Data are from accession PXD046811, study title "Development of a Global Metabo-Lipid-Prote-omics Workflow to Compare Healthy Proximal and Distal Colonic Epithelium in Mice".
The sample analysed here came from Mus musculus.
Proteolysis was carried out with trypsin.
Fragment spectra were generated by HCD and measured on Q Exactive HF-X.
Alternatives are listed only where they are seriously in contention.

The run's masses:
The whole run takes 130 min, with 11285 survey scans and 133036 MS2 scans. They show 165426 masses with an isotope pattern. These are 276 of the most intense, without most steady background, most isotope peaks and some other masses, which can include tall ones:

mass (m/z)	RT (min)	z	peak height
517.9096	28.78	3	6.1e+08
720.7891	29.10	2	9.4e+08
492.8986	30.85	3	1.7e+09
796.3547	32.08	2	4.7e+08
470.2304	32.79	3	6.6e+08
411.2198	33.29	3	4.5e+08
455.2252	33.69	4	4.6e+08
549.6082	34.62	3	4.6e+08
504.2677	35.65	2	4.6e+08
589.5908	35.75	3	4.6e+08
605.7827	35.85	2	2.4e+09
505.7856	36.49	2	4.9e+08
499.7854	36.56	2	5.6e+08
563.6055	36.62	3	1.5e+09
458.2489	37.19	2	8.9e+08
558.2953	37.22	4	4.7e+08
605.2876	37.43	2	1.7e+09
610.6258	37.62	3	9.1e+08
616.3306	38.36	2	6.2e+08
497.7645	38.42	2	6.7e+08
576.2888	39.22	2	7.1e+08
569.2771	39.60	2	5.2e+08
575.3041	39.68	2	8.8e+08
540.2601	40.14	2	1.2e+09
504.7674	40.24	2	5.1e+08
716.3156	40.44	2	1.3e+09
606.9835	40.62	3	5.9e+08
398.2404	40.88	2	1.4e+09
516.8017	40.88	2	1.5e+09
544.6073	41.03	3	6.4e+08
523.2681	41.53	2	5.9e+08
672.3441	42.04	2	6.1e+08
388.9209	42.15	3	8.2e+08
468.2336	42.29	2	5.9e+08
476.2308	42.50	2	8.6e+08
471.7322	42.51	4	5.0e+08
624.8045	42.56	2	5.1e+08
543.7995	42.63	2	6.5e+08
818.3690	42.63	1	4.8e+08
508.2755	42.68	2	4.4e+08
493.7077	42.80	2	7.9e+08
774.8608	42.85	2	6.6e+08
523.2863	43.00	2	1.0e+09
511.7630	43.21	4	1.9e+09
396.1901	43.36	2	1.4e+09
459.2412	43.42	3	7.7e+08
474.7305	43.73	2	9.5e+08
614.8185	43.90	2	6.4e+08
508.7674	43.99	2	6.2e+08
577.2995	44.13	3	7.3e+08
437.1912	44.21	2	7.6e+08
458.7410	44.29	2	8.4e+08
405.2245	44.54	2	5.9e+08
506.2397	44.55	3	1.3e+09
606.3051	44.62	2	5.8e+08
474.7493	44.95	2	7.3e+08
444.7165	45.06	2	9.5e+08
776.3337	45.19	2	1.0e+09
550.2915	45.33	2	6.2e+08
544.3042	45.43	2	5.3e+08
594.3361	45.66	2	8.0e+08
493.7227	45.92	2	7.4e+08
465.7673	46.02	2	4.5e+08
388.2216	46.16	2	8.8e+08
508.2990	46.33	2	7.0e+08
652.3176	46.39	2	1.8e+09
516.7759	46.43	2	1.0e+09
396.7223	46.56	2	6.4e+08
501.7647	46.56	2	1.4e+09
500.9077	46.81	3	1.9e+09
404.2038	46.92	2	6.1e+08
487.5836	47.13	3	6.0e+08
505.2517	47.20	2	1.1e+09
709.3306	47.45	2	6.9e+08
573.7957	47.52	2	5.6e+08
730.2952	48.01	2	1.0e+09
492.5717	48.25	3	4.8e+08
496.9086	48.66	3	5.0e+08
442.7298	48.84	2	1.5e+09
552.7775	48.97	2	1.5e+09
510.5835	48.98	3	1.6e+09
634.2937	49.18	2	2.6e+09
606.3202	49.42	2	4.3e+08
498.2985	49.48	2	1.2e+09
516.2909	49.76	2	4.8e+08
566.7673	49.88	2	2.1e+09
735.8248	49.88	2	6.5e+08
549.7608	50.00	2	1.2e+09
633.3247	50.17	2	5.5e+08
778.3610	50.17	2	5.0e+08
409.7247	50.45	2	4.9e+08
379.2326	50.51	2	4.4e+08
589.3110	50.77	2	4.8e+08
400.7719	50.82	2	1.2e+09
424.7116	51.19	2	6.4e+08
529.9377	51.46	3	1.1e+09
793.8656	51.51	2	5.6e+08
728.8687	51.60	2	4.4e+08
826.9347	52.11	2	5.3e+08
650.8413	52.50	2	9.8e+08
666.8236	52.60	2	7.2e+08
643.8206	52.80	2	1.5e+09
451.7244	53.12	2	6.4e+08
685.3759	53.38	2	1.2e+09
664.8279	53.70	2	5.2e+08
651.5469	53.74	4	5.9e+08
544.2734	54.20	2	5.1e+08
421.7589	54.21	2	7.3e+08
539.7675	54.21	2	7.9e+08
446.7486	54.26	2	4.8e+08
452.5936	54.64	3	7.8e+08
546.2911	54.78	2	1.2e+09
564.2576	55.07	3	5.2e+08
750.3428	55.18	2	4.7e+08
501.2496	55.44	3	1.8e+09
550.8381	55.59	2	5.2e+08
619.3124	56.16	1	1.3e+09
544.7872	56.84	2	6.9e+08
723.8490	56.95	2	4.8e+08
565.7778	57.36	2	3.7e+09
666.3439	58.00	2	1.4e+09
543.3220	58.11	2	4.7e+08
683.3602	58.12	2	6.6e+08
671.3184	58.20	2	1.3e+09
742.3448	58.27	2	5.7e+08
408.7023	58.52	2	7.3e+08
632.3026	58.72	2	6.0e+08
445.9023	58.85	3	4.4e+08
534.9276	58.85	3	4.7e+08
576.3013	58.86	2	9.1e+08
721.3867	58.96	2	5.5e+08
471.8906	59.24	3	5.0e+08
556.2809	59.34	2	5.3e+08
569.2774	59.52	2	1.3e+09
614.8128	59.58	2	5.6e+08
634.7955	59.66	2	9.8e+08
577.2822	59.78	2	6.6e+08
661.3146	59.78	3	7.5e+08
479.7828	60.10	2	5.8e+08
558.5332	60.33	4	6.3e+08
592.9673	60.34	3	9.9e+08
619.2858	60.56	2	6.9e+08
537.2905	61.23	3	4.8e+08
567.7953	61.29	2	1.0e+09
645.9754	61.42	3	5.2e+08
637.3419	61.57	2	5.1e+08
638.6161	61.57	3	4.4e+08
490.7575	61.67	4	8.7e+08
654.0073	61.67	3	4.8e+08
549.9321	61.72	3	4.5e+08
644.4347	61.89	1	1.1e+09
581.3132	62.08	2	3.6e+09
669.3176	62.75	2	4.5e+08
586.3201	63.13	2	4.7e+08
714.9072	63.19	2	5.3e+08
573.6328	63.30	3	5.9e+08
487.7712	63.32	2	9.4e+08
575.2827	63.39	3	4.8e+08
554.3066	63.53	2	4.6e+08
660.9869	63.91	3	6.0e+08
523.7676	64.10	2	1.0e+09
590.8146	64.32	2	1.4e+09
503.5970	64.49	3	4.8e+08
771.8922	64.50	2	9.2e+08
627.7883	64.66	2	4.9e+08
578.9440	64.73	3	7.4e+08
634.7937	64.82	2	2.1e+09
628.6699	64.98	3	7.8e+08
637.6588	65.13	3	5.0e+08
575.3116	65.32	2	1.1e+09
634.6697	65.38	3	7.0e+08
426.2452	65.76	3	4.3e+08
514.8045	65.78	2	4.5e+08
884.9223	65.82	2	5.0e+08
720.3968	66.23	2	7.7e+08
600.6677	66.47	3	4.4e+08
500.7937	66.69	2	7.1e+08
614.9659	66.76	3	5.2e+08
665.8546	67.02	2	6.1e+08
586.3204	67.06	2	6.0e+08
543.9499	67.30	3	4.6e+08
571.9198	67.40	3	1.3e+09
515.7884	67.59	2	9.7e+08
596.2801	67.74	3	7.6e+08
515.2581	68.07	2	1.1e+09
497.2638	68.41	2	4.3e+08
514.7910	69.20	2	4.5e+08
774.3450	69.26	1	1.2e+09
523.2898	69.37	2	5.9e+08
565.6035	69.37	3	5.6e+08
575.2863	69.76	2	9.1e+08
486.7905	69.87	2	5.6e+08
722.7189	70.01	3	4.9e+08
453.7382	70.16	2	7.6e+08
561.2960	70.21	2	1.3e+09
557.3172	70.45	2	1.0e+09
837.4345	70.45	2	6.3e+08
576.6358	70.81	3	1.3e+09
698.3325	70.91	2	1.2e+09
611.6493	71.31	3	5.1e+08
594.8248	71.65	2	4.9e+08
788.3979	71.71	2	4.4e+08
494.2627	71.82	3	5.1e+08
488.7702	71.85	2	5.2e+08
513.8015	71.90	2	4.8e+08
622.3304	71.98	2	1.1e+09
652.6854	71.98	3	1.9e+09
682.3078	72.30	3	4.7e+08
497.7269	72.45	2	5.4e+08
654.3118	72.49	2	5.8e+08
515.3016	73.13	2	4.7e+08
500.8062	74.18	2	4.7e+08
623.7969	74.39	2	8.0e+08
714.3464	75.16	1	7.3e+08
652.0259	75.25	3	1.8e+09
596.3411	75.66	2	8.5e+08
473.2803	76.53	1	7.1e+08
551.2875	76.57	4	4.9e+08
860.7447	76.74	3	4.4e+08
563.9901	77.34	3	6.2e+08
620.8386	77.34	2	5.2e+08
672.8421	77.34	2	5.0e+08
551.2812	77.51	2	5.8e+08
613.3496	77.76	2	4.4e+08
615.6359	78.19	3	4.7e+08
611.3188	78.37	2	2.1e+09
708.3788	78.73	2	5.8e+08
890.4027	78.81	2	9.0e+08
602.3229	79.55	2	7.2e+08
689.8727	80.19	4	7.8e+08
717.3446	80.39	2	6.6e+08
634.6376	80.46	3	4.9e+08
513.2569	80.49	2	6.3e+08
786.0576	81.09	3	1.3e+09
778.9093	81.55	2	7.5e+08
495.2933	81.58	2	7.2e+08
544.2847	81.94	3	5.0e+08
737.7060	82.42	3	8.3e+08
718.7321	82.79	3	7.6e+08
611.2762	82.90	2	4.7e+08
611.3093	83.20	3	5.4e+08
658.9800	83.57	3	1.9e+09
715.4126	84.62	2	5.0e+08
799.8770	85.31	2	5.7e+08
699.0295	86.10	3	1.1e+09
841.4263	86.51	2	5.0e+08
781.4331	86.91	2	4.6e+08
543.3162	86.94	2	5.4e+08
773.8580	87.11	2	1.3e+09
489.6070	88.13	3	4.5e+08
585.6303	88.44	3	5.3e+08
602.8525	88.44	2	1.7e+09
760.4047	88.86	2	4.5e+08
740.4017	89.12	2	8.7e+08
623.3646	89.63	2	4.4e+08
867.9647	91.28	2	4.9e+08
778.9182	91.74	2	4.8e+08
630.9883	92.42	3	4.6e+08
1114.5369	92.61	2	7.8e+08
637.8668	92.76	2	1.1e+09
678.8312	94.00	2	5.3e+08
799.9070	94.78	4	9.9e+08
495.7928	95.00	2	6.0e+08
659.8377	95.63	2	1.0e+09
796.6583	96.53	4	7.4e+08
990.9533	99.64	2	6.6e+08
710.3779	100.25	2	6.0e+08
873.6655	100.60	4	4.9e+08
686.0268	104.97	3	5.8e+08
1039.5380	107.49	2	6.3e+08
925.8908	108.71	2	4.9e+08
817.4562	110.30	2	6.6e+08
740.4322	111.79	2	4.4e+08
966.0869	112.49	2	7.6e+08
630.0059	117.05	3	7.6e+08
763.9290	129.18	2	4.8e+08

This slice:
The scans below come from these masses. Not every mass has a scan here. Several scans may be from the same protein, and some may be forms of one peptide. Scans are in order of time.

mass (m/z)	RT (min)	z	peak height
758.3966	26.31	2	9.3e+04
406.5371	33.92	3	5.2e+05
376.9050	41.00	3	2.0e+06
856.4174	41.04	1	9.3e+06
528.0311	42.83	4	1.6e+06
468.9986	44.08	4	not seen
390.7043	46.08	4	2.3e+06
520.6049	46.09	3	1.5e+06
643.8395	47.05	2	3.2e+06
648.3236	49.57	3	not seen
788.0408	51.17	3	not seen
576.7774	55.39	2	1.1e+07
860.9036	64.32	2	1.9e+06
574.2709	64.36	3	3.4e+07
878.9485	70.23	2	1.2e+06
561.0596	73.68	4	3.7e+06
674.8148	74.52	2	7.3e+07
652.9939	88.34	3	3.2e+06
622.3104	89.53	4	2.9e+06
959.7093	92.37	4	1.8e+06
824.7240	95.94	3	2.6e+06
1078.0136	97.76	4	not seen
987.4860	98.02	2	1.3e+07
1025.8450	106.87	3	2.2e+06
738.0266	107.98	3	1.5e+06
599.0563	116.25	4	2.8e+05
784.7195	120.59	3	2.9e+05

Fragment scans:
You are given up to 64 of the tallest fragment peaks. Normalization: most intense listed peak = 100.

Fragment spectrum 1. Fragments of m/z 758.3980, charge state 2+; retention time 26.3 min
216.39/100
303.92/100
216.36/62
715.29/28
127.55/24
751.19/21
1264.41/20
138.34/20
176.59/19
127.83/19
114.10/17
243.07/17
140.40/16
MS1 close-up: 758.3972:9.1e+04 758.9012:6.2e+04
Assignment: TLFLLRGNHEC(cam)R
Conf.: 0.60
Interpreted peaks: {"715.29": "y5"}

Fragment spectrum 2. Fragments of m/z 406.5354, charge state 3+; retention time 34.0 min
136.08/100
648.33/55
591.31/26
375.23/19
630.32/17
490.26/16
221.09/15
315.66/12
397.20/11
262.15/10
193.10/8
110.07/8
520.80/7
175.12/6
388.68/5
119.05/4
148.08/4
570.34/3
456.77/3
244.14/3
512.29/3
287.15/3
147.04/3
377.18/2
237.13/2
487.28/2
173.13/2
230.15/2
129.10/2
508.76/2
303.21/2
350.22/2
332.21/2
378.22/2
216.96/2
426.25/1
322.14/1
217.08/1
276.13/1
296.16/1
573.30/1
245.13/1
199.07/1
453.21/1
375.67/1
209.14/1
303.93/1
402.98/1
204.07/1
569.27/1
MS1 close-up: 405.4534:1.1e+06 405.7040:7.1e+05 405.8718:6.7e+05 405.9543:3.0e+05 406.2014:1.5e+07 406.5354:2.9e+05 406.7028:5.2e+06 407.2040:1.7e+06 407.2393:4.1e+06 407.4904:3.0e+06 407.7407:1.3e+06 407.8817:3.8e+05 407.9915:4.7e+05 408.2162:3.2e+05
Assignment: RSYGYTIN(deam)SR
Conf.: 0.99
Interpreted peaks: {"136.08": "imm Y", "591.31": "y5", "490.26": "y4", "221.09": "int(YG)", "397.20": "y7-H2O^2", "262.15": "y2", "193.10": "int(YG-CO)", "175.12": "y1", "244.14": "b2", "287.15": "y5-H2O^2", "377.18": "y3", "322.14": "int(GYT)", "296.16": "y5^2", "573.30": "y5-H2O", "245.13": "y2-NH3"}

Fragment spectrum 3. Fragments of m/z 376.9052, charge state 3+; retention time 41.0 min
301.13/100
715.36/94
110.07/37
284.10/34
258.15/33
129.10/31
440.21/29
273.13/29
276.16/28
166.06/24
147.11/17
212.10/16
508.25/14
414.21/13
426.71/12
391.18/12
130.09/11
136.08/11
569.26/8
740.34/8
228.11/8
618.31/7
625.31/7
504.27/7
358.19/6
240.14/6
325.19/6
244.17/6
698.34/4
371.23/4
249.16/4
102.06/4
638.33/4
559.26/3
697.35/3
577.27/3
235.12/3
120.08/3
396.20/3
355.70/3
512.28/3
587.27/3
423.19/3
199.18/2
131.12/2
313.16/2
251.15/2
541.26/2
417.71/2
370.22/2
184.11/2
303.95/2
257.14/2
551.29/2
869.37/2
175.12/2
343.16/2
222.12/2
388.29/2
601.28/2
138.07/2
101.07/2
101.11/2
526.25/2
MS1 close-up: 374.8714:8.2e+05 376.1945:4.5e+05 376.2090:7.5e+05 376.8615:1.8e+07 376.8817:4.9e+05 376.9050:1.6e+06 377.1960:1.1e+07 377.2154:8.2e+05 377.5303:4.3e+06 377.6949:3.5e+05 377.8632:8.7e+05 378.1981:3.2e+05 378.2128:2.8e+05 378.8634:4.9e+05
Assignment: KELKELIQK
Conf.: 0.45
Other possibilities: EKLKQLIEK, probability 0.05
Interpreted peaks under the best match: {"258.15": "b2", "129.10": "y1-H2O", "147.11": "y1", "130.09": "y1-NH3", "240.14": "b2-H2O", "371.23": "b3", "102.06": "imm E", "101.07": "imm Q", "101.11": "a1"}

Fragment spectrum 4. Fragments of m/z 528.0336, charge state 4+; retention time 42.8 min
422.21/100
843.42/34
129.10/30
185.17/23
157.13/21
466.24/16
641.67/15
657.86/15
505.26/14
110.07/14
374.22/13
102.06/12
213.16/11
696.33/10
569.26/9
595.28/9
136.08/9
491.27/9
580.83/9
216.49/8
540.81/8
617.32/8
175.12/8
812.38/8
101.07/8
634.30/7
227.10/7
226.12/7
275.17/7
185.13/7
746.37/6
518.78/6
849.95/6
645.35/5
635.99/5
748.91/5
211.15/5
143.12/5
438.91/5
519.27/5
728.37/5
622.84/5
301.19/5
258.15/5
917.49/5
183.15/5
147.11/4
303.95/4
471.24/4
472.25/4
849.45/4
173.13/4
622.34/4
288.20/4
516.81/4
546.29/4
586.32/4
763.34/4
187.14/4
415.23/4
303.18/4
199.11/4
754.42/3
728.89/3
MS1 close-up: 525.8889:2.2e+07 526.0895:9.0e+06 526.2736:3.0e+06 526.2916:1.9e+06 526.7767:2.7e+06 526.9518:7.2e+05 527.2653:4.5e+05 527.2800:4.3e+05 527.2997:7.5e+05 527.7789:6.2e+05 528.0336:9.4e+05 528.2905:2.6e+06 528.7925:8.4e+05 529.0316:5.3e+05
Assignment: KRHEVPPHVYAVTEGAYR
Conf.: 0.99
Interpreted peaks: {"466.24": "y4", "657.86": "b11^2", "110.07": "imm H", "374.22": "b6^2", "102.06": "imm E", "696.33": "y6", "595.28": "y5", "136.08": "imm Y", "491.27": "b8^2", "540.81": "b9^2", "175.12": "y1", "748.91": "b13-H2O^2", "438.91": "b11^3", "622.84": "b10^2 isotope", "622.34": "b10^2", "415.23": "b10^3"}

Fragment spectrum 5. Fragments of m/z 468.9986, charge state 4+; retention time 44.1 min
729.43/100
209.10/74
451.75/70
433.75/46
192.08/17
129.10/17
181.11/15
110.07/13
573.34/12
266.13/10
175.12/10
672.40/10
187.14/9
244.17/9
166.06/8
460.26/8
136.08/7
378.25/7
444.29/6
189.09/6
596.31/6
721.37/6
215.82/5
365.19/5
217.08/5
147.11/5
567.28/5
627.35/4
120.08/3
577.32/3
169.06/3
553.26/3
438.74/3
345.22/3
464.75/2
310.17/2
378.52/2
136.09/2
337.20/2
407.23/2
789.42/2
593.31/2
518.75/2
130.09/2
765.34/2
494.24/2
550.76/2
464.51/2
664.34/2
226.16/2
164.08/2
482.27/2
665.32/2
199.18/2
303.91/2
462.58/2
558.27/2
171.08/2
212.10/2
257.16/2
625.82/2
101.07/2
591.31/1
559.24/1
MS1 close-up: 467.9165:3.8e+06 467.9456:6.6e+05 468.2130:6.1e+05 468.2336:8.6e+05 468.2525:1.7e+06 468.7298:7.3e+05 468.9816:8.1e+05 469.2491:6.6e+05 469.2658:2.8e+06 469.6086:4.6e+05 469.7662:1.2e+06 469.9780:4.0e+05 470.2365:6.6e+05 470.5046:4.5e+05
Assignment: NAKLEAIPNSGLDHTHR
Conf.: 0.65
Interpreted peaks: {"110.07": "imm H", "175.12": "y1", "567.28": "y10^2", "627.35": "b6", "169.06": "b2-NH3", "378.52": "y10^3", "518.75": "y9^2", "665.32": "y5", "558.27": "y10-H2O^2"}

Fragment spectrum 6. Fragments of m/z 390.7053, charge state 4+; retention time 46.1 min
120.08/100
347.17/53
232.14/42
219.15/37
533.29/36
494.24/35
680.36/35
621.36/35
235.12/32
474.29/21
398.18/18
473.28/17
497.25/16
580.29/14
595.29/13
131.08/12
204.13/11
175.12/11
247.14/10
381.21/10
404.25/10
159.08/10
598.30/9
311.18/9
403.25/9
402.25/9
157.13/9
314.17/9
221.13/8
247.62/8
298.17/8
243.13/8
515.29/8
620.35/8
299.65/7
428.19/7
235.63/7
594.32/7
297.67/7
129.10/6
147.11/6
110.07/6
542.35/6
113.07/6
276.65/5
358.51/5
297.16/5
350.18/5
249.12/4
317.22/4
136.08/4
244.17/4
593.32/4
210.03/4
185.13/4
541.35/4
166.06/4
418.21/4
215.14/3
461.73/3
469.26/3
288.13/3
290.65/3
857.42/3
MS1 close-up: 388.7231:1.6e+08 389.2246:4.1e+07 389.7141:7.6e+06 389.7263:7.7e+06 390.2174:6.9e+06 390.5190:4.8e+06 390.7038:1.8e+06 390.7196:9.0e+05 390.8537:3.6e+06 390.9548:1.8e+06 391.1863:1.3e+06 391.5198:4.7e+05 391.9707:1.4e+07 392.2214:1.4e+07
Assignment: LEAIPNSGLDHTHR
Conf.: 0.90
Interpreted peaks: {"175.12": "y1", "314.17": "b3", "243.13": "b2", "110.07": "imm H", "418.21": "y7^2", "215.14": "a2", "461.73": "y8^2"}
Looks chimeric with: VFESIGK/2 at m/z 390.22, with y1 147.11, y2 204.13, b2 247.14, y3 317.22, y4 404.25, y5 533.29, y6 680.36

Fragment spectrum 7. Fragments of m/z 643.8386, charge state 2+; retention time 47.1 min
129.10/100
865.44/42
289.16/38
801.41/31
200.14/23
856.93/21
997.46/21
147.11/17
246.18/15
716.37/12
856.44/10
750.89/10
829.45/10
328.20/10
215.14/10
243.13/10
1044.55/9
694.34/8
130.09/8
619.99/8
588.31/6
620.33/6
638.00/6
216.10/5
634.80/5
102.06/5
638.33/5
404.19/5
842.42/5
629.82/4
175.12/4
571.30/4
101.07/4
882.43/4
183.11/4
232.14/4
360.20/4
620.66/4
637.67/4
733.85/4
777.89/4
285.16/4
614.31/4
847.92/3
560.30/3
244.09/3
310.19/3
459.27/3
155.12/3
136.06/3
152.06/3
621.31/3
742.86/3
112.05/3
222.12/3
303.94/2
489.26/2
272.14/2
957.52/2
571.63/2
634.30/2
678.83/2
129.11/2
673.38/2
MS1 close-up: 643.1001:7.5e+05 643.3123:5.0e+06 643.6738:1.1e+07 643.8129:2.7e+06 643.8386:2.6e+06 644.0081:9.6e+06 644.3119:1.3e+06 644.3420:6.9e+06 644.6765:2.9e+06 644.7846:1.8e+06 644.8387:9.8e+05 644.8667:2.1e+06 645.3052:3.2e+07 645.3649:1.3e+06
Assignment: LESQLQEVQGR
Conf.: 0.90
Interpreted peaks: {"716.37": "y6", "829.45": "y7", "215.14": "a2", "243.13": "b2", "1044.55": "y9", "588.31": "y5", "102.06": "imm E", "175.12": "y1", "101.07": "imm Q", "232.14": "y2", "360.20": "y3", "459.27": "y4", "957.52": "y8"}

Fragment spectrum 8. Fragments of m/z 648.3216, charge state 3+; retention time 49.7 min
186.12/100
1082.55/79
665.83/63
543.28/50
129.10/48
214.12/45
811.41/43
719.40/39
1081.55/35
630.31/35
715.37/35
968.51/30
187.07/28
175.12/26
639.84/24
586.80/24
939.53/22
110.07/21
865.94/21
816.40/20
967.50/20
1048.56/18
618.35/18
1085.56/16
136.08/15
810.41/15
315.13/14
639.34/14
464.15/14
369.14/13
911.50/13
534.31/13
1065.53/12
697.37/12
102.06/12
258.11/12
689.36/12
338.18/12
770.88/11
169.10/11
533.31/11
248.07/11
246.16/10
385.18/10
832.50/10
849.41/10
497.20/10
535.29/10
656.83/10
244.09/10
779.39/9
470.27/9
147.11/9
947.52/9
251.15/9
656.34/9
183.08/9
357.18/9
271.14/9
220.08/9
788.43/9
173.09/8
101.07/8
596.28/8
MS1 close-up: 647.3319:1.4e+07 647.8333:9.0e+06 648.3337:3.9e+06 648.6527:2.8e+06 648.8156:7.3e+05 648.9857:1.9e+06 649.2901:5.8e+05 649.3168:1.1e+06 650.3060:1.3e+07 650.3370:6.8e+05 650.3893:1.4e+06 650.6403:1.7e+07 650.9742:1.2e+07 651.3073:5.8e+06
Assignment: RRQEEEAAVLEAGEEAR
Conf.: 0.60
Interpreted peaks: {"175.12": "y1", "102.06": "imm E", "246.16": "y2", "849.41": "b15^2", "656.34": "b11^2", "101.07": "imm Q"}

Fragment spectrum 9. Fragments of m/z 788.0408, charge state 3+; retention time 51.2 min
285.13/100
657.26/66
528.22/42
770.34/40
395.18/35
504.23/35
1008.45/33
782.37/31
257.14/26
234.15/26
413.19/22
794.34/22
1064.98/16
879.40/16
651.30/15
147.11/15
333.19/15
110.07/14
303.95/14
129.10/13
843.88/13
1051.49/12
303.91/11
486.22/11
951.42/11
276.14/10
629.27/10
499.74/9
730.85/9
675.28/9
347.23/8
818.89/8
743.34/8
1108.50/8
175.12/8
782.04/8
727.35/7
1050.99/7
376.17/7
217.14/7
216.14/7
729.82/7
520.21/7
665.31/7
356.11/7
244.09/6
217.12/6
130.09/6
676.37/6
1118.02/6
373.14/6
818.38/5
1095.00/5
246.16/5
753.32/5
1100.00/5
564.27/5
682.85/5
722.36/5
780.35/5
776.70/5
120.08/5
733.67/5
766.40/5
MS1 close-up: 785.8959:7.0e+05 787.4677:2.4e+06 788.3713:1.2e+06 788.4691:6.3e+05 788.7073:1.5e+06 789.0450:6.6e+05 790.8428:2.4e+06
Assignment: RQAQQDRDEMAEEVASGNLSK
Conf.: 0.99
Interpreted peaks: {"1008.45": "b18^2", "782.37": "parent-NH3^3", "234.15": "y2", "794.34": "b13^2", "1064.98": "b19^2", "879.40": "b15^2", "147.11": "y1", "129.10": "y1-H2O", "843.88": "b14^2", "951.42": "b17^2", "499.74": "b8^2", "347.23": "y3", "818.89": "y15^2 isotope", "1108.50": "b20^2", "782.04": "parent-H2O^3", "727.35": "b6", "216.14": "y2-H2O", "729.82": "b12^2", "665.31": "b11^2", "217.12": "y2-NH3", "130.09": "y1-NH3", "676.37": "y7", "818.38": "y15^2", "1095.00": "y20-NH3^2", "1100.00": "b20-NH3^2", "564.27": "b9^2"}

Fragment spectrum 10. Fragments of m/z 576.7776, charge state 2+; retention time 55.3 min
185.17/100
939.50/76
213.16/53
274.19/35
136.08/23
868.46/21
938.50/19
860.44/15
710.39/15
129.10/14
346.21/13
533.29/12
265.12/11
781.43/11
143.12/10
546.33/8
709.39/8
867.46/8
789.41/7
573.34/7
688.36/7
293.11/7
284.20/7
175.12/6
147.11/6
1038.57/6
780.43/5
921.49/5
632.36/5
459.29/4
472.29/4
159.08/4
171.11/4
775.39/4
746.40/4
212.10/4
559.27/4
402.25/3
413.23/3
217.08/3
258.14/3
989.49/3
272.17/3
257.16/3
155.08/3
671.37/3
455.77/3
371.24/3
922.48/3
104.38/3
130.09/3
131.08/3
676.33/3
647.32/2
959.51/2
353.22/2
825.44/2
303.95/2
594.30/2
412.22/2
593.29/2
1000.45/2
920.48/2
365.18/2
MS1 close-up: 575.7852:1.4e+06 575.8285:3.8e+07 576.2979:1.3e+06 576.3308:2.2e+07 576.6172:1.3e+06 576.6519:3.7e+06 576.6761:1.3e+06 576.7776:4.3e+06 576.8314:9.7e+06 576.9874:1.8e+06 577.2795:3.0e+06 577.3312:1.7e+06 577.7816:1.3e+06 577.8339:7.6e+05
Assignment: YENNVMNIR
Conf.: 0.90
Interpreted peaks: {"136.08": "imm Y", "860.44": "y7", "533.29": "y4", "265.12": "a2", "293.11": "b2", "175.12": "y1", "632.36": "y5", "746.40": "y6", "402.25": "y3", "989.49": "y8"}
Looks chimeric with: KGEKDIPGLTDTTVPR/3 at m/z 576.32, with y2 272.17, y4 472.29, y5 573.34, b6 671.37, y6 688.36, y7 789.41, y9 959.51

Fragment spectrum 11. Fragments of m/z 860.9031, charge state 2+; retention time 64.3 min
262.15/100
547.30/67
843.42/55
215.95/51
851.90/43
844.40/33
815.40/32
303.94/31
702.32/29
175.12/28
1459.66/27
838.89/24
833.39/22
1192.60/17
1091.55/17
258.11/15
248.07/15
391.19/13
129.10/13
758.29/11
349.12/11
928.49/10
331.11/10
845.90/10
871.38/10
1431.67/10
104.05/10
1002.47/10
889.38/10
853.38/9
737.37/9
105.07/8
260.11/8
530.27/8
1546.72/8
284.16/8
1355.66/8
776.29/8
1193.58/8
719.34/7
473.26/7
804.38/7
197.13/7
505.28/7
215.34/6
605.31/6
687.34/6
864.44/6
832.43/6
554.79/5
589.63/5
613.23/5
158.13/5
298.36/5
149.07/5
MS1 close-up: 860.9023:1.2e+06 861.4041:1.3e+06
Assignment: SC(cam)TYTYLLGDRESR
Conf.: 0.99
Interpreted peaks: {"262.15": "y2", "547.30": "y4", "851.90": "parent-H2O^2", "815.40": "y7-NH3", "702.32": "y6-NH3", "175.12": "y1", "1459.66": "b12", "1192.60": "y10-NH3", "1091.55": "y9-NH3", "248.07": "b2", "391.19": "y3", "758.29": "b6-H2O", "349.12": "b3", "928.49": "y8-NH3", "331.11": "b3-H2O", "871.38": "b7-H2O", "1002.47": "b8", "889.38": "b7", "737.37": "y12^2", "530.27": "y4-NH3", "1355.66": "y11-NH3", "776.29": "b6", "719.34": "y6", "473.26": "y8^2", "605.31": "y10^2", "832.43": "y7", "554.79": "y9^2", "613.23": "b5"}

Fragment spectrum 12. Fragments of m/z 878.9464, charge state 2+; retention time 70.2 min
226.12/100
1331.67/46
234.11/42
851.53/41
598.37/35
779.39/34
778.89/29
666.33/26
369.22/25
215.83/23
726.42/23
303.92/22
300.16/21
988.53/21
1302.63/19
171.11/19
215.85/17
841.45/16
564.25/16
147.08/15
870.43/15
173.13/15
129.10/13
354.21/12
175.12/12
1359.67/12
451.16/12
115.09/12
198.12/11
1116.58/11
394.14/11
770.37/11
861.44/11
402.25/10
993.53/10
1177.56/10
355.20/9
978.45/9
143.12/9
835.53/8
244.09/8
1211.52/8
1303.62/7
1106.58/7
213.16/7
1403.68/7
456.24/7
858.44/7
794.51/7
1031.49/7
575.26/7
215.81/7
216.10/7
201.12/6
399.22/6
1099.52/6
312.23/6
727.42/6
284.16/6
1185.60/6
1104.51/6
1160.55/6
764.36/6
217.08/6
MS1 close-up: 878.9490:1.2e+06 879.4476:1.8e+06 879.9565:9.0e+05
Assignment: SLPQPQKVN(deam)SILGC(cam)SQ
Conf.: 0.95
Interpreted peaks: {"1331.67": "y12", "234.11": "y2", "779.39": "y14^2 isotope", "778.89": "y14^2", "666.33": "y12^2", "564.25": "y5", "147.08": "y1", "870.43": "parent-NH3^2", "173.13": "a2", "354.21": "int(PQK)", "451.16": "y4", "394.14": "y3", "770.37": "y14-NH3^2", "993.53": "b9", "978.45": "y9", "216.10": "y2-H2O", "201.12": "b2", "764.36": "y7", "217.08": "y2-NH3"}

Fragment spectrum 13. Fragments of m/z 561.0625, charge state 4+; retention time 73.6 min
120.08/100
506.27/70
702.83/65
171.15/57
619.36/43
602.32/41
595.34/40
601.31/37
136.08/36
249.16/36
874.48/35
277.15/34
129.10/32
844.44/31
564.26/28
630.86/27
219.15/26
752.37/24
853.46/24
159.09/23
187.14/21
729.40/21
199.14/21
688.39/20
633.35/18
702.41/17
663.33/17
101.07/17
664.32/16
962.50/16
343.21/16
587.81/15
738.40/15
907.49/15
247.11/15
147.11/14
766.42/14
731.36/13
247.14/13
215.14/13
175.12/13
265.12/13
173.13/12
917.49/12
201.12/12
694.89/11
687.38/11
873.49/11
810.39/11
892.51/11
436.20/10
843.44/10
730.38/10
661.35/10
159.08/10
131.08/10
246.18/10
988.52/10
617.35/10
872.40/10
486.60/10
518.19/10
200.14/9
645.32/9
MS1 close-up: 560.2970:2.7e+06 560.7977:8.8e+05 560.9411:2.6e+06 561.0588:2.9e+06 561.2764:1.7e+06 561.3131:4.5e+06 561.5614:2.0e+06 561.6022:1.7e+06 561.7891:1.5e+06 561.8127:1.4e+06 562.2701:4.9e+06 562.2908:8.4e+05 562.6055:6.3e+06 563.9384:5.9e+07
Assignment: KVASRPGPVPEAAQSFLYAPR
Conf.: 0.90
Interpreted peaks: {"120.08": "imm F", "506.27": "y4", "619.36": "y5", "595.34": "b12^2", "136.08": "imm Y", "630.86": "b13^2", "853.46": "y7", "729.40": "b15-H2O^2", "101.07": "imm Q", "343.21": "y3", "738.40": "b15^2", "766.42": "y6", "175.12": "y1", "694.89": "b14^2"}

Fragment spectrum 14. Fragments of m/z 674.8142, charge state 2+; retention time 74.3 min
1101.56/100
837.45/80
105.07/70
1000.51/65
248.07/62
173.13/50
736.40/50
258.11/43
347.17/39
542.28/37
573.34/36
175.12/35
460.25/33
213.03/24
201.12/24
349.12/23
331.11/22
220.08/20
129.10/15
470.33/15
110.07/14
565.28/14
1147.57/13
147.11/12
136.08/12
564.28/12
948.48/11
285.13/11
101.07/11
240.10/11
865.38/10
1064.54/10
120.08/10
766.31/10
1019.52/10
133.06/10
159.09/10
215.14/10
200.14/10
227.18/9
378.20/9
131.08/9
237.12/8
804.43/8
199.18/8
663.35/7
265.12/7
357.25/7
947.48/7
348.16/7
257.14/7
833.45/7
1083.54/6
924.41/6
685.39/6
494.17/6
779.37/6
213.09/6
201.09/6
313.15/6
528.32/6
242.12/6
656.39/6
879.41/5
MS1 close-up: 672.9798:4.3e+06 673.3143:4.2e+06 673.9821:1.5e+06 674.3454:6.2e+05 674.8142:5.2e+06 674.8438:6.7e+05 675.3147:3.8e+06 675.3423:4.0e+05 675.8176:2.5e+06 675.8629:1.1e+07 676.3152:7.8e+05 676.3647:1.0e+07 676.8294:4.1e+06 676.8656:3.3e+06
Compared with scan 11, the neutral mass is about 372.18 Da lighter. Recurring here: scan 11's b2, b3 and y1. Moved by the same mass: scan 11's y6 to 347.17 (y3 here), y7 to 460.25 (y4 here).
Assignment: SC(cam)TYTYLLGDR
Conf.: 0.99
Interpreted peaks: {"1101.56": "y9", "837.45": "y7", "1000.51": "y8", "248.07": "b2", "736.40": "y6", "347.17": "y3", "542.28": "y9-H2O^2", "573.34": "y5", "175.12": "y1", "460.25": "y4", "349.12": "b3", "331.11": "b3-H2O", "220.08": "a2", "136.08": "imm Y", "227.18": "int(LL)", "237.12": "int(TY-CO)", "199.18": "int(LL-CO)", "265.12": "int(TY)", "494.17": "b4-H2O"}
Looks chimeric with: SIQADGLVWGSSK/2 at m/z 674.35, with y1 147.11, b2 201.12, y4 378.20, y5 564.28, y6 663.35, y8 833.45, y9 948.48, y10 1019.52

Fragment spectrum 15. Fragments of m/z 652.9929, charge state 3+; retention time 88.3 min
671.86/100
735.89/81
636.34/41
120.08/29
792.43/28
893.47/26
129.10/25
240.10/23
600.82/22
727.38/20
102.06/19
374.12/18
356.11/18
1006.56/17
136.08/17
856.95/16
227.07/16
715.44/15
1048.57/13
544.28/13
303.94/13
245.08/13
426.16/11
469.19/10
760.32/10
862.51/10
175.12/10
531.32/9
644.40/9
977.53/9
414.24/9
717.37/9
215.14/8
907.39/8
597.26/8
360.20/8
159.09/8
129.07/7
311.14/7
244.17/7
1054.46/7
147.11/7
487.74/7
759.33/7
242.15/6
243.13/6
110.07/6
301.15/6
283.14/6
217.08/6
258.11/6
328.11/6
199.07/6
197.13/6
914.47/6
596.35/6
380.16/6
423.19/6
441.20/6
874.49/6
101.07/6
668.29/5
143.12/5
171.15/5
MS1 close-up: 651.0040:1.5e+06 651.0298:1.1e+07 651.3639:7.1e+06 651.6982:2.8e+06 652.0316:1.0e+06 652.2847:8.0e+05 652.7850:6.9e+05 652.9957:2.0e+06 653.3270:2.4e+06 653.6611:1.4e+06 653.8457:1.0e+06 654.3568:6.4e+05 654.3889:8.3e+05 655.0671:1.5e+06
Assignment: EDELQAALLRAEEEGGAR
Conf.: 0.99
Interpreted peaks: {"671.86": "y13^2", "735.89": "y14^2", "636.34": "y12^2", "792.43": "y15^2", "600.82": "y11^2", "727.38": "y14-NH3^2", "102.06": "a1", "374.12": "b3", "356.11": "b3-H2O", "856.95": "y16^2", "227.07": "b2-H2O", "544.28": "y10^2", "245.08": "b2", "469.19": "b4-H2O", "175.12": "y1", "215.14": "int(EL-CO)", "360.20": "y4", "129.07": "int(GA)", "487.74": "y9^2", "242.15": "int(LQ)", "243.13": "int(EL)", "217.08": "a2", "914.47": "y17^2", "101.07": "imm Q", "668.29": "b6-H2O"}
Looks chimeric with: EQADFAIEALAK/2 at m/z 653.34, with y1 147.11, b2 258.11, y5 531.32, y6 644.40, y7 715.44, y8 862.51, y9 977.53, y10 1048.57

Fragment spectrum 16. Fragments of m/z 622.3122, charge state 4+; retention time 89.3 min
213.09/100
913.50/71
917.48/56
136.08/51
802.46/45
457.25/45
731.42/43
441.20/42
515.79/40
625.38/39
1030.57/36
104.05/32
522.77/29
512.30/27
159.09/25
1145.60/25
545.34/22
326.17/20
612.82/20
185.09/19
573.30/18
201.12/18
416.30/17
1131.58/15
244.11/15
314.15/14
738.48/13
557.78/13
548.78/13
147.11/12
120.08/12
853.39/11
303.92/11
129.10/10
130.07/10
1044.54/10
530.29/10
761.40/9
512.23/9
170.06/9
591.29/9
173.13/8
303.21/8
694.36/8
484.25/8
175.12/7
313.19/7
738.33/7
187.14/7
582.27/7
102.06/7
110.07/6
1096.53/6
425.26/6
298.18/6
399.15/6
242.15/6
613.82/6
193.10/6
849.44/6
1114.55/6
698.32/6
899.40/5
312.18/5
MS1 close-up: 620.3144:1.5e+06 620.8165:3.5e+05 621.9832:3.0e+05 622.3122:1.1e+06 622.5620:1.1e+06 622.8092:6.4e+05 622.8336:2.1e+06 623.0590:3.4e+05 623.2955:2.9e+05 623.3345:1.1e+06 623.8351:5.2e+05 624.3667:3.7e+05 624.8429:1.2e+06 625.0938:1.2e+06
Assignment: WGYPGEEHSVLTGDGYILSIHR
Conf.: 0.90
Interpreted peaks: {"136.08": "imm Y", "625.38": "y5", "159.09": "imm W", "244.11": "b2", "175.12": "y1", "313.19": "y5^2", "102.06": "imm E", "110.07": "imm H", "425.26": "y3", "698.32": "b13-H2O^2", "312.18": "y2"}

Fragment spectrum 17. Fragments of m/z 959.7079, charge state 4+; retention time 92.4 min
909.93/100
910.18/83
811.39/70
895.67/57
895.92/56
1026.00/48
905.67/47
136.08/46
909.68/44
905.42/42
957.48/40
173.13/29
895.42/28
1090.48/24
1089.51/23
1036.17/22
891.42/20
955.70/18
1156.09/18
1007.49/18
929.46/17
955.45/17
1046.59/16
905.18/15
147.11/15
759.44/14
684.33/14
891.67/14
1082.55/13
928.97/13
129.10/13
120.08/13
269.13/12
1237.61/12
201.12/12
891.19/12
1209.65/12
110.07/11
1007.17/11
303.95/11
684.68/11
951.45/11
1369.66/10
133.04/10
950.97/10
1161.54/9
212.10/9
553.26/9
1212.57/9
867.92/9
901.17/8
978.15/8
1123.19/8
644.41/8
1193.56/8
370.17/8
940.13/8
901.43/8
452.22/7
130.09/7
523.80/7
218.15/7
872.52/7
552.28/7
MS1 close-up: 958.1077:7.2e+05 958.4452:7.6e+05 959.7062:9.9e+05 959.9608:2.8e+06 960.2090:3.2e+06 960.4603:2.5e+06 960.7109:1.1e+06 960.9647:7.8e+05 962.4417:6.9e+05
Assignment: SLGPNTC(cam)SSNGSSLYFIHGPNLYC(cam)YSSIDKLNAAK
Conf.: 0.99
Interpreted peaks: {"909.93": "y33^4 isotope", "910.18": "y33^4 2nd isotope", "895.67": "y32^4 isotope", "895.92": "y32^4 2nd isotope", "1026.00": "y18^2", "136.08": "imm Y", "909.68": "y33^4", "957.48": "y17^2", "173.13": "a2", "895.42": "y32^4", "1089.51": "y29^3", "1036.17": "y28^3", "955.70": "parent-NH3^4 isotope", "1156.09": "y20^2", "955.45": "parent-NH3^4", "1046.59": "y10", "147.11": "y1", "759.44": "y7", "684.33": "y18^3", "1082.55": "y19^2", "928.97": "y16^2", "129.10": "y1-H2O", "120.08": "imm F", "269.13": "int(GPN)", "1237.61": "y21^2", "201.12": "b2", "1209.65": "y11", "110.07": "imm H", "1007.17": "y27^3", "1369.66": "y12", "133.04": "imm C(cam)", "553.26": "b6-NH3", "1212.57": "y33^3", "978.15": "y26^3", "1123.19": "y30^3", "644.41": "y6", "1193.56": "y32^3", "370.17": "int(GPNT)", "940.13": "y25^3", "452.22": "b5-NH3", "130.09": "y1-NH3", "523.80": "y10^2", "218.15": "y2", "872.52": "y8", "552.28": "b6-H2O"}

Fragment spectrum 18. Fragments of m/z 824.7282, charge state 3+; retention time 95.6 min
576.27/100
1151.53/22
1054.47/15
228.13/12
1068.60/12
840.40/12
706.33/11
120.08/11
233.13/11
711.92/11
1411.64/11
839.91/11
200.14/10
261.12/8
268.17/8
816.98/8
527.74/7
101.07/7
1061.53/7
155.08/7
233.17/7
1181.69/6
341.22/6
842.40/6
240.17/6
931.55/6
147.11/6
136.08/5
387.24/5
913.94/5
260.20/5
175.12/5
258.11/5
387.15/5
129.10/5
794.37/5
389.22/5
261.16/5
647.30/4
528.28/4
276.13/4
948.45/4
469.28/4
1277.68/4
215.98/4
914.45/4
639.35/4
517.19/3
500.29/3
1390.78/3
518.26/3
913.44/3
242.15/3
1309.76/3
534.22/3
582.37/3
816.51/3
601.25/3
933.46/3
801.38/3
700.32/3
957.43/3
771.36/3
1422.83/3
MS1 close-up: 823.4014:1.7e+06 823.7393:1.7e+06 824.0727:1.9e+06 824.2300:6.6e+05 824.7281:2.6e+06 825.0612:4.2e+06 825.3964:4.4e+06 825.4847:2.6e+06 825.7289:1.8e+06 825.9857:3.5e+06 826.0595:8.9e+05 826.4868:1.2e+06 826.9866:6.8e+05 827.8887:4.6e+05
Assignment: LFQEEFPGIPYPPDAAVEC(cam)HR
Conf.: 0.99
Interpreted peaks: {"576.27": "y10^2", "1151.53": "y10", "1054.47": "y9", "840.40": "y15^2 isotope", "706.33": "y12^2", "120.08": "imm F", "233.13": "int(PY-CO)", "1411.64": "y12", "839.91": "y15^2", "261.12": "int(PY)", "268.17": "int(PGI)", "527.74": "y9^2", "101.07": "imm Q", "1061.53": "b9", "155.08": "int(PG)", "233.17": "a2", "842.40": "y7", "136.08": "imm Y", "913.94": "y16^2 isotope", "175.12": "y1", "258.11": "int(QE)", "387.15": "int(QEE)", "794.37": "b6", "389.22": "b3", "261.16": "b2", "528.28": "int(PGIPY)", "276.13": "int(FQ)", "948.45": "b8", "518.26": "b4", "913.44": "y16^2", "242.15": "int(AAV)", "534.22": "int(FQEE)", "601.25": "y4", "700.32": "y5", "957.43": "y8", "771.36": "y6"}
Looks chimeric with: NILQLHDLTTGALLK/2 at m/z 825.48, with y1 147.11, b2 228.13, y2 260.20, b3 341.22, b4 469.28, b5 582.37, y10 1068.60, y11 1181.69, b12 1277.68, b13 1390.78, y13 1422.83

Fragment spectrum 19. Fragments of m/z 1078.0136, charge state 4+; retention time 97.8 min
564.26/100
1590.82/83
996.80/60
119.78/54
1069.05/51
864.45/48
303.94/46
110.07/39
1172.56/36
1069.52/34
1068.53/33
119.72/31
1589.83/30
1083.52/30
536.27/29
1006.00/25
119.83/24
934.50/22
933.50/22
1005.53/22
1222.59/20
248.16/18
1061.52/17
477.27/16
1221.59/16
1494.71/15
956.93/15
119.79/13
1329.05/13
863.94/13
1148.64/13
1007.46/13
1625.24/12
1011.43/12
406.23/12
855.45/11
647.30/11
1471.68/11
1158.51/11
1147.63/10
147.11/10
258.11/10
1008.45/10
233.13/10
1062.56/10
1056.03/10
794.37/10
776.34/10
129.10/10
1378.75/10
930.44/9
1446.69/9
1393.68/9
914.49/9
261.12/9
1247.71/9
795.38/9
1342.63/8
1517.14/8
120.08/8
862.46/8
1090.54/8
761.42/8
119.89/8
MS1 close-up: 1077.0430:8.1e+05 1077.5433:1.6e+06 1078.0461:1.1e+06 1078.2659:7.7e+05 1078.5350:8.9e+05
Compared with scan 18, this peptide measures about 1836.86 Da heavier. The peaks in common include that scan's b6 and b9. Moved by the same mass, divided by the ion's charge: that scan's y10^2 to 1494.71 (y26^2 here).
Assignment: LFQEEFPGIPYPPDAAVEC(cam)HRGEC(cam)QSEGVLFFQGNRK
Conf.: 0.60
Interpreted peaks: {"996.80": "y26^3", "110.07": "imm H", "1172.56": "y31^3", "1083.52": "y28^3", "1061.52": "b9", "1221.59": "y32^3", "1494.71": "y26^2", "1148.64": "y10-NH3", "647.30": "b5", "147.11": "y1", "258.11": "int(DAA)", "794.37": "b6", "129.10": "y1-H2O", "930.44": "b8-H2O", "120.08": "imm F"}

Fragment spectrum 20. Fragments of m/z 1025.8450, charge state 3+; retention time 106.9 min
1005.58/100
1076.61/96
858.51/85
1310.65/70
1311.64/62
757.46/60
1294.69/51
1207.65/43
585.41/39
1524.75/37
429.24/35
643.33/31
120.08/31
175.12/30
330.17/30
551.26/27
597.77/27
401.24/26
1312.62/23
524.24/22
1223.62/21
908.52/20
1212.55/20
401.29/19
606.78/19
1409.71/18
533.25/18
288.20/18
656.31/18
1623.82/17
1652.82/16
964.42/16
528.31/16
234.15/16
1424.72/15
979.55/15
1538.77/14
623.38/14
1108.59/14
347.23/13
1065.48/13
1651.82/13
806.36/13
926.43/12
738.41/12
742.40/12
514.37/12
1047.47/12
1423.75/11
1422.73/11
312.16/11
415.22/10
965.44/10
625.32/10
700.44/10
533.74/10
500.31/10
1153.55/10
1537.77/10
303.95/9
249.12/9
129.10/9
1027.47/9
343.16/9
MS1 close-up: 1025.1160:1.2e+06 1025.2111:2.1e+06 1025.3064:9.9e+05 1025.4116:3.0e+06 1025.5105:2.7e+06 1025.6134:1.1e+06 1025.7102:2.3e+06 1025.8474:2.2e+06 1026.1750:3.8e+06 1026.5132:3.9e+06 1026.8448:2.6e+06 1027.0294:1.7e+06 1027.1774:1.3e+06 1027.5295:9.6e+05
Assignment: ASPGHTPGC(cam)VTFVLNDQSMAFTGDALLIR
Conf.: 0.99
Interpreted peaks: {"1005.58": "y9", "1076.61": "y10", "858.51": "y8", "757.46": "y7", "1294.69": "y12", "1207.65": "y11", "585.41": "y5", "120.08": "imm F", "175.12": "y1", "551.26": "b6", "597.77": "b12-H2O^2", "524.24": "b11-H2O^2", "1212.55": "b12", "401.29": "y3", "606.78": "b12^2", "533.25": "b11^2", "288.20": "y2", "656.31": "b13^2", "1652.82": "y15 isotope", "1424.72": "b14", "1538.77": "y14 isotope", "1065.48": "b11", "1651.82": "y15", "926.43": "b18-NH3^2", "514.37": "y4", "1047.47": "b11-H2O", "1423.75": "y13 isotope", "1422.73": "y13", "700.44": "y6", "1537.77": "y14", "249.12": "int(TF)", "1027.47": "b20-NH3^2", "343.16": "int(LND)"}
Looks chimeric with: LTDVVDVSDEAGLDYLLSK/2 at m/z 1026.52, with y2 234.15, b3 330.17, y3 347.23, b4 429.24, y5 623.38, b6 643.33, y6 738.41, b7 742.40, y9 979.55, y10 1108.59, y11 1223.62, y12 1310.65, y13 1409.71, y14 1524.75, y15 1623.82

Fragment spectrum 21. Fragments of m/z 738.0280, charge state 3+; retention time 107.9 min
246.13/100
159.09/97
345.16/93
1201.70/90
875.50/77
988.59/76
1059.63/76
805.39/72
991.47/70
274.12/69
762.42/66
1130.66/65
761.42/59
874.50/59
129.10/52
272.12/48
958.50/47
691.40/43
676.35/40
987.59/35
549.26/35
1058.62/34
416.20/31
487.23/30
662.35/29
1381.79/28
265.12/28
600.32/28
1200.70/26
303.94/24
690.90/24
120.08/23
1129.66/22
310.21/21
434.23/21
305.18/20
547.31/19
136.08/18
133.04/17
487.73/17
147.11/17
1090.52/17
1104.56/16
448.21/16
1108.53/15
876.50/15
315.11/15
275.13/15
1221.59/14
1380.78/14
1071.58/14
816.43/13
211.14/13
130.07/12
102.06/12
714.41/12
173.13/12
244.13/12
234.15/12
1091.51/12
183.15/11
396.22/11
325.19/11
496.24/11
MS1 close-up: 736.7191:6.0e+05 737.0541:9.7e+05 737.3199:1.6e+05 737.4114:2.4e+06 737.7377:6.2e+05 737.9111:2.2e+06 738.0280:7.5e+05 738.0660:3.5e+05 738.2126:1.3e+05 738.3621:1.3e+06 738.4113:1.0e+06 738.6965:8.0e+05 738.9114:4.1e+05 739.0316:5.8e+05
Assignment: EYDTSKIEAALWEEIEASK
Conf.: 0.99
Interpreted peaks: {"159.09": "imm W", "805.39": "y7", "991.47": "y8", "129.10": "y1-H2O", "272.12": "int(EAA)", "676.35": "y6", "487.23": "y8-H2O^2", "265.12": "a2", "434.23": "y4", "305.18": "y3", "547.31": "y5", "136.08": "imm Y", "487.73": "y8-NH3^2", "147.11": "y1", "1104.56": "y9", "1108.53": "b10", "102.06": "a1", "234.15": "y2", "496.24": "y8^2"}
Looks chimeric with: C(cam)LAAALIVLTESGR/2 at m/z 737.41, with b2 274.12, b3 345.16, b4 416.20, y4 448.21, y5 549.26, b6 600.32, y6 662.35, y7 761.42, y8 874.50, y9 987.59, y10 1058.62, y11 1129.66, y12 1200.70

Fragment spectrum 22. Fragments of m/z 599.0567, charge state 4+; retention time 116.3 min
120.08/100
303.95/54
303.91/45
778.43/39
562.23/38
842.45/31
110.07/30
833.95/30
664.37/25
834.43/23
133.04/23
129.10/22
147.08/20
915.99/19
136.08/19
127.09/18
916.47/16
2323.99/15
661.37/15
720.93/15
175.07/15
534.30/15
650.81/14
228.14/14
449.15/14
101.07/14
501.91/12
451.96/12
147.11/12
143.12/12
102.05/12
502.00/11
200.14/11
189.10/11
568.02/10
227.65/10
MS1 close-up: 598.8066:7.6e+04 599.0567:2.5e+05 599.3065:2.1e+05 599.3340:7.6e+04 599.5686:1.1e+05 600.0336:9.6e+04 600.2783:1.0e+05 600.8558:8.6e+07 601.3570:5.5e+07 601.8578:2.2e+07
Assignment: SSC(cam)NLFQDIFLHLDKAVEQK as its M+1 isotope
Conf.: 0.90
Interpreted peaks: {"120.08": "imm F", "778.43": "y13^2", "562.23": "b5", "842.45": "y14^2", "110.07": "imm H", "833.95": "y14-NH3^2", "664.37": "y11^2", "133.04": "imm C(cam)", "129.10": "y1-H2O", "147.08": "a2", "915.99": "y15^2", "720.93": "y12^2", "175.07": "b2", "534.30": "y9^2", "228.14": "int(NL)", "449.15": "b4", "101.07": "imm Q", "147.11": "y1", "102.05": "imm E", "200.14": "int(KA)"}

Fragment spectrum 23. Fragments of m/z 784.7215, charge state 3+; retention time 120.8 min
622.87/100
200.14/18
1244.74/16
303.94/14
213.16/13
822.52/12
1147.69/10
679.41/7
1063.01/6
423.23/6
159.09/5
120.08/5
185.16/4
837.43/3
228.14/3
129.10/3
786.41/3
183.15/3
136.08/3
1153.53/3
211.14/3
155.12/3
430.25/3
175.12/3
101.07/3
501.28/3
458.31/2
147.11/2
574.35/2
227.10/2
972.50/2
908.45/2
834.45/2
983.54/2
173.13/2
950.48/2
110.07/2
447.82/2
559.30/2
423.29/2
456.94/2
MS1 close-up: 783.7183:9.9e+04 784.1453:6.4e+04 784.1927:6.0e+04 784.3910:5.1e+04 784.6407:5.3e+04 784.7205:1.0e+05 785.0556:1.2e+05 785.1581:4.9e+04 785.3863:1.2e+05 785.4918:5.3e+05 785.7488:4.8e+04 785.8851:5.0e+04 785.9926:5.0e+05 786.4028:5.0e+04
Assignment: NIPEWDHLDFIWGLDAPWK
Conf.: 0.90
Interpreted peaks: {"200.14": "a2", "1063.01": "y17^2", "159.09": "imm W", "120.08": "imm F", "228.14": "b2", "129.10": "y1-H2O", "786.41": "y7", "430.25": "y3", "501.28": "y4", "147.11": "y1", "972.50": "y8", "110.07": "imm H"}

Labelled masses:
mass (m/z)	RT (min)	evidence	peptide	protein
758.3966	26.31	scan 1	TLFLLRGNHEC(cam)R (uncertain)	Ppp3ca (or a close relative), if the peptide is right
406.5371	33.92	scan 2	RSYGYTIN(deam)SR	Minpp1
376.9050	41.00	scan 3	KELKELIQK (only a guess)	-
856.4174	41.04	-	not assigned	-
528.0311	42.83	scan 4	KRHEVPPHVYAVTEGAYR	Myh14
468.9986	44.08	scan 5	NAKLEAIPNSGLDHTHR (uncertain)	Slc44a1, if the peptide is right
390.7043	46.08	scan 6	LEAIPNSGLDHTHR	Slc44a1
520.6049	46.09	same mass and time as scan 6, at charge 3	LEAIPNSGLDHTHR	Slc44a1
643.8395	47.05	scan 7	LESQLQEVQGR	Myh14
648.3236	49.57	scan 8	RRQEEEAAVLEAGEEAR (uncertain)	Myh14, if the peptide is right
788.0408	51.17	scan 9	RQAQQDRDEMAEEVASGNLSK	Myh14
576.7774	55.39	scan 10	YENNVMNIR	Ppp3ca (or a close relative)
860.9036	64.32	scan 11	SC(cam)TYTYLLGDRESR	Ethe1
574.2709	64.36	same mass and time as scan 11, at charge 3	SC(cam)TYTYLLGDRESR	Ethe1
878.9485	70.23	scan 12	SLPQPQKVN(deam)SILGC(cam)SQ	Hpx
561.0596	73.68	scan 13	KVASRPGPVPEAAQSFLYAPR	Myh14
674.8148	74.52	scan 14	SC(cam)TYTYLLGDR	Ethe1
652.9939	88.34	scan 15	EDELQAALLRAEEEGGAR	Myh14
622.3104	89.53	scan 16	WGYPGEEHSVLTGDGYILSIHR	Lipa
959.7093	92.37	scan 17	SLGPNTC(cam)SSNGSSLYFIHGPNLYC(cam)YSSIDKLNAAK	Hpx
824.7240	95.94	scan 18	LFQEEFPGIPYPPDAAVEC(cam)HR	Hpx
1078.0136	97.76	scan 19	LFQEEFPGIPYPPDAAVEC(cam)HRGEC(cam)QSEGVLFFQGNRK (uncertain)	Hpx, if the peptide is right
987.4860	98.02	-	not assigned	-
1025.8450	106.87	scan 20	ASPGHTPGC(cam)VTFVLNDQSMAFTGDALLIR	Ethe1
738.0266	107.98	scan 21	EYDTSKIEAALWEEIEASK	Mrpl19
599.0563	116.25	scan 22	SSC(cam)NLFQDIFLHLDKAVEQK as its M+1 isotope	Minpp1
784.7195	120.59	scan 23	NIPEWDHLDFIWGLDAPWK	Lipa

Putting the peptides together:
- Scans 2 and 22: 2 peptides of Multiple inositol polyphosphate phosphatase 1 (Minpp1, Q9Z2L6). These scans cover residues 319-348 of its 481 residues.
- Scans 4, 7, 9, 13 and 15: 5 peptides of Myosin-14 (Myh14, Q6URW6). These scans cover residues 12-32, 162-179, 1110-1127, 1278-1288 and 1725-1745 of its 2000 residues. Scan 8 may belong here too.
- Scans 11, 14 and 20: 3 peptides of Persulfide dioxygenase ETHE1, mitochondrial (Ethe1, Q9DCM0). These scans cover residues 33-46 and 131-159 of its 254 residues.
- Scans 12, 17 and 18: 3 peptides of Hemopexin (Hpx, Q91X72). These scans cover residues 130-150 and 410-460 of its 460 residues. Scan 19 may belong here too.
- Scans 16 and 23: 2 peptides of Lysosomal acid lipase/cholesteryl ester hydrolase (Lipa, Q9Z0M5). These scans cover residues 42-63 and 366-384 of its 397 residues.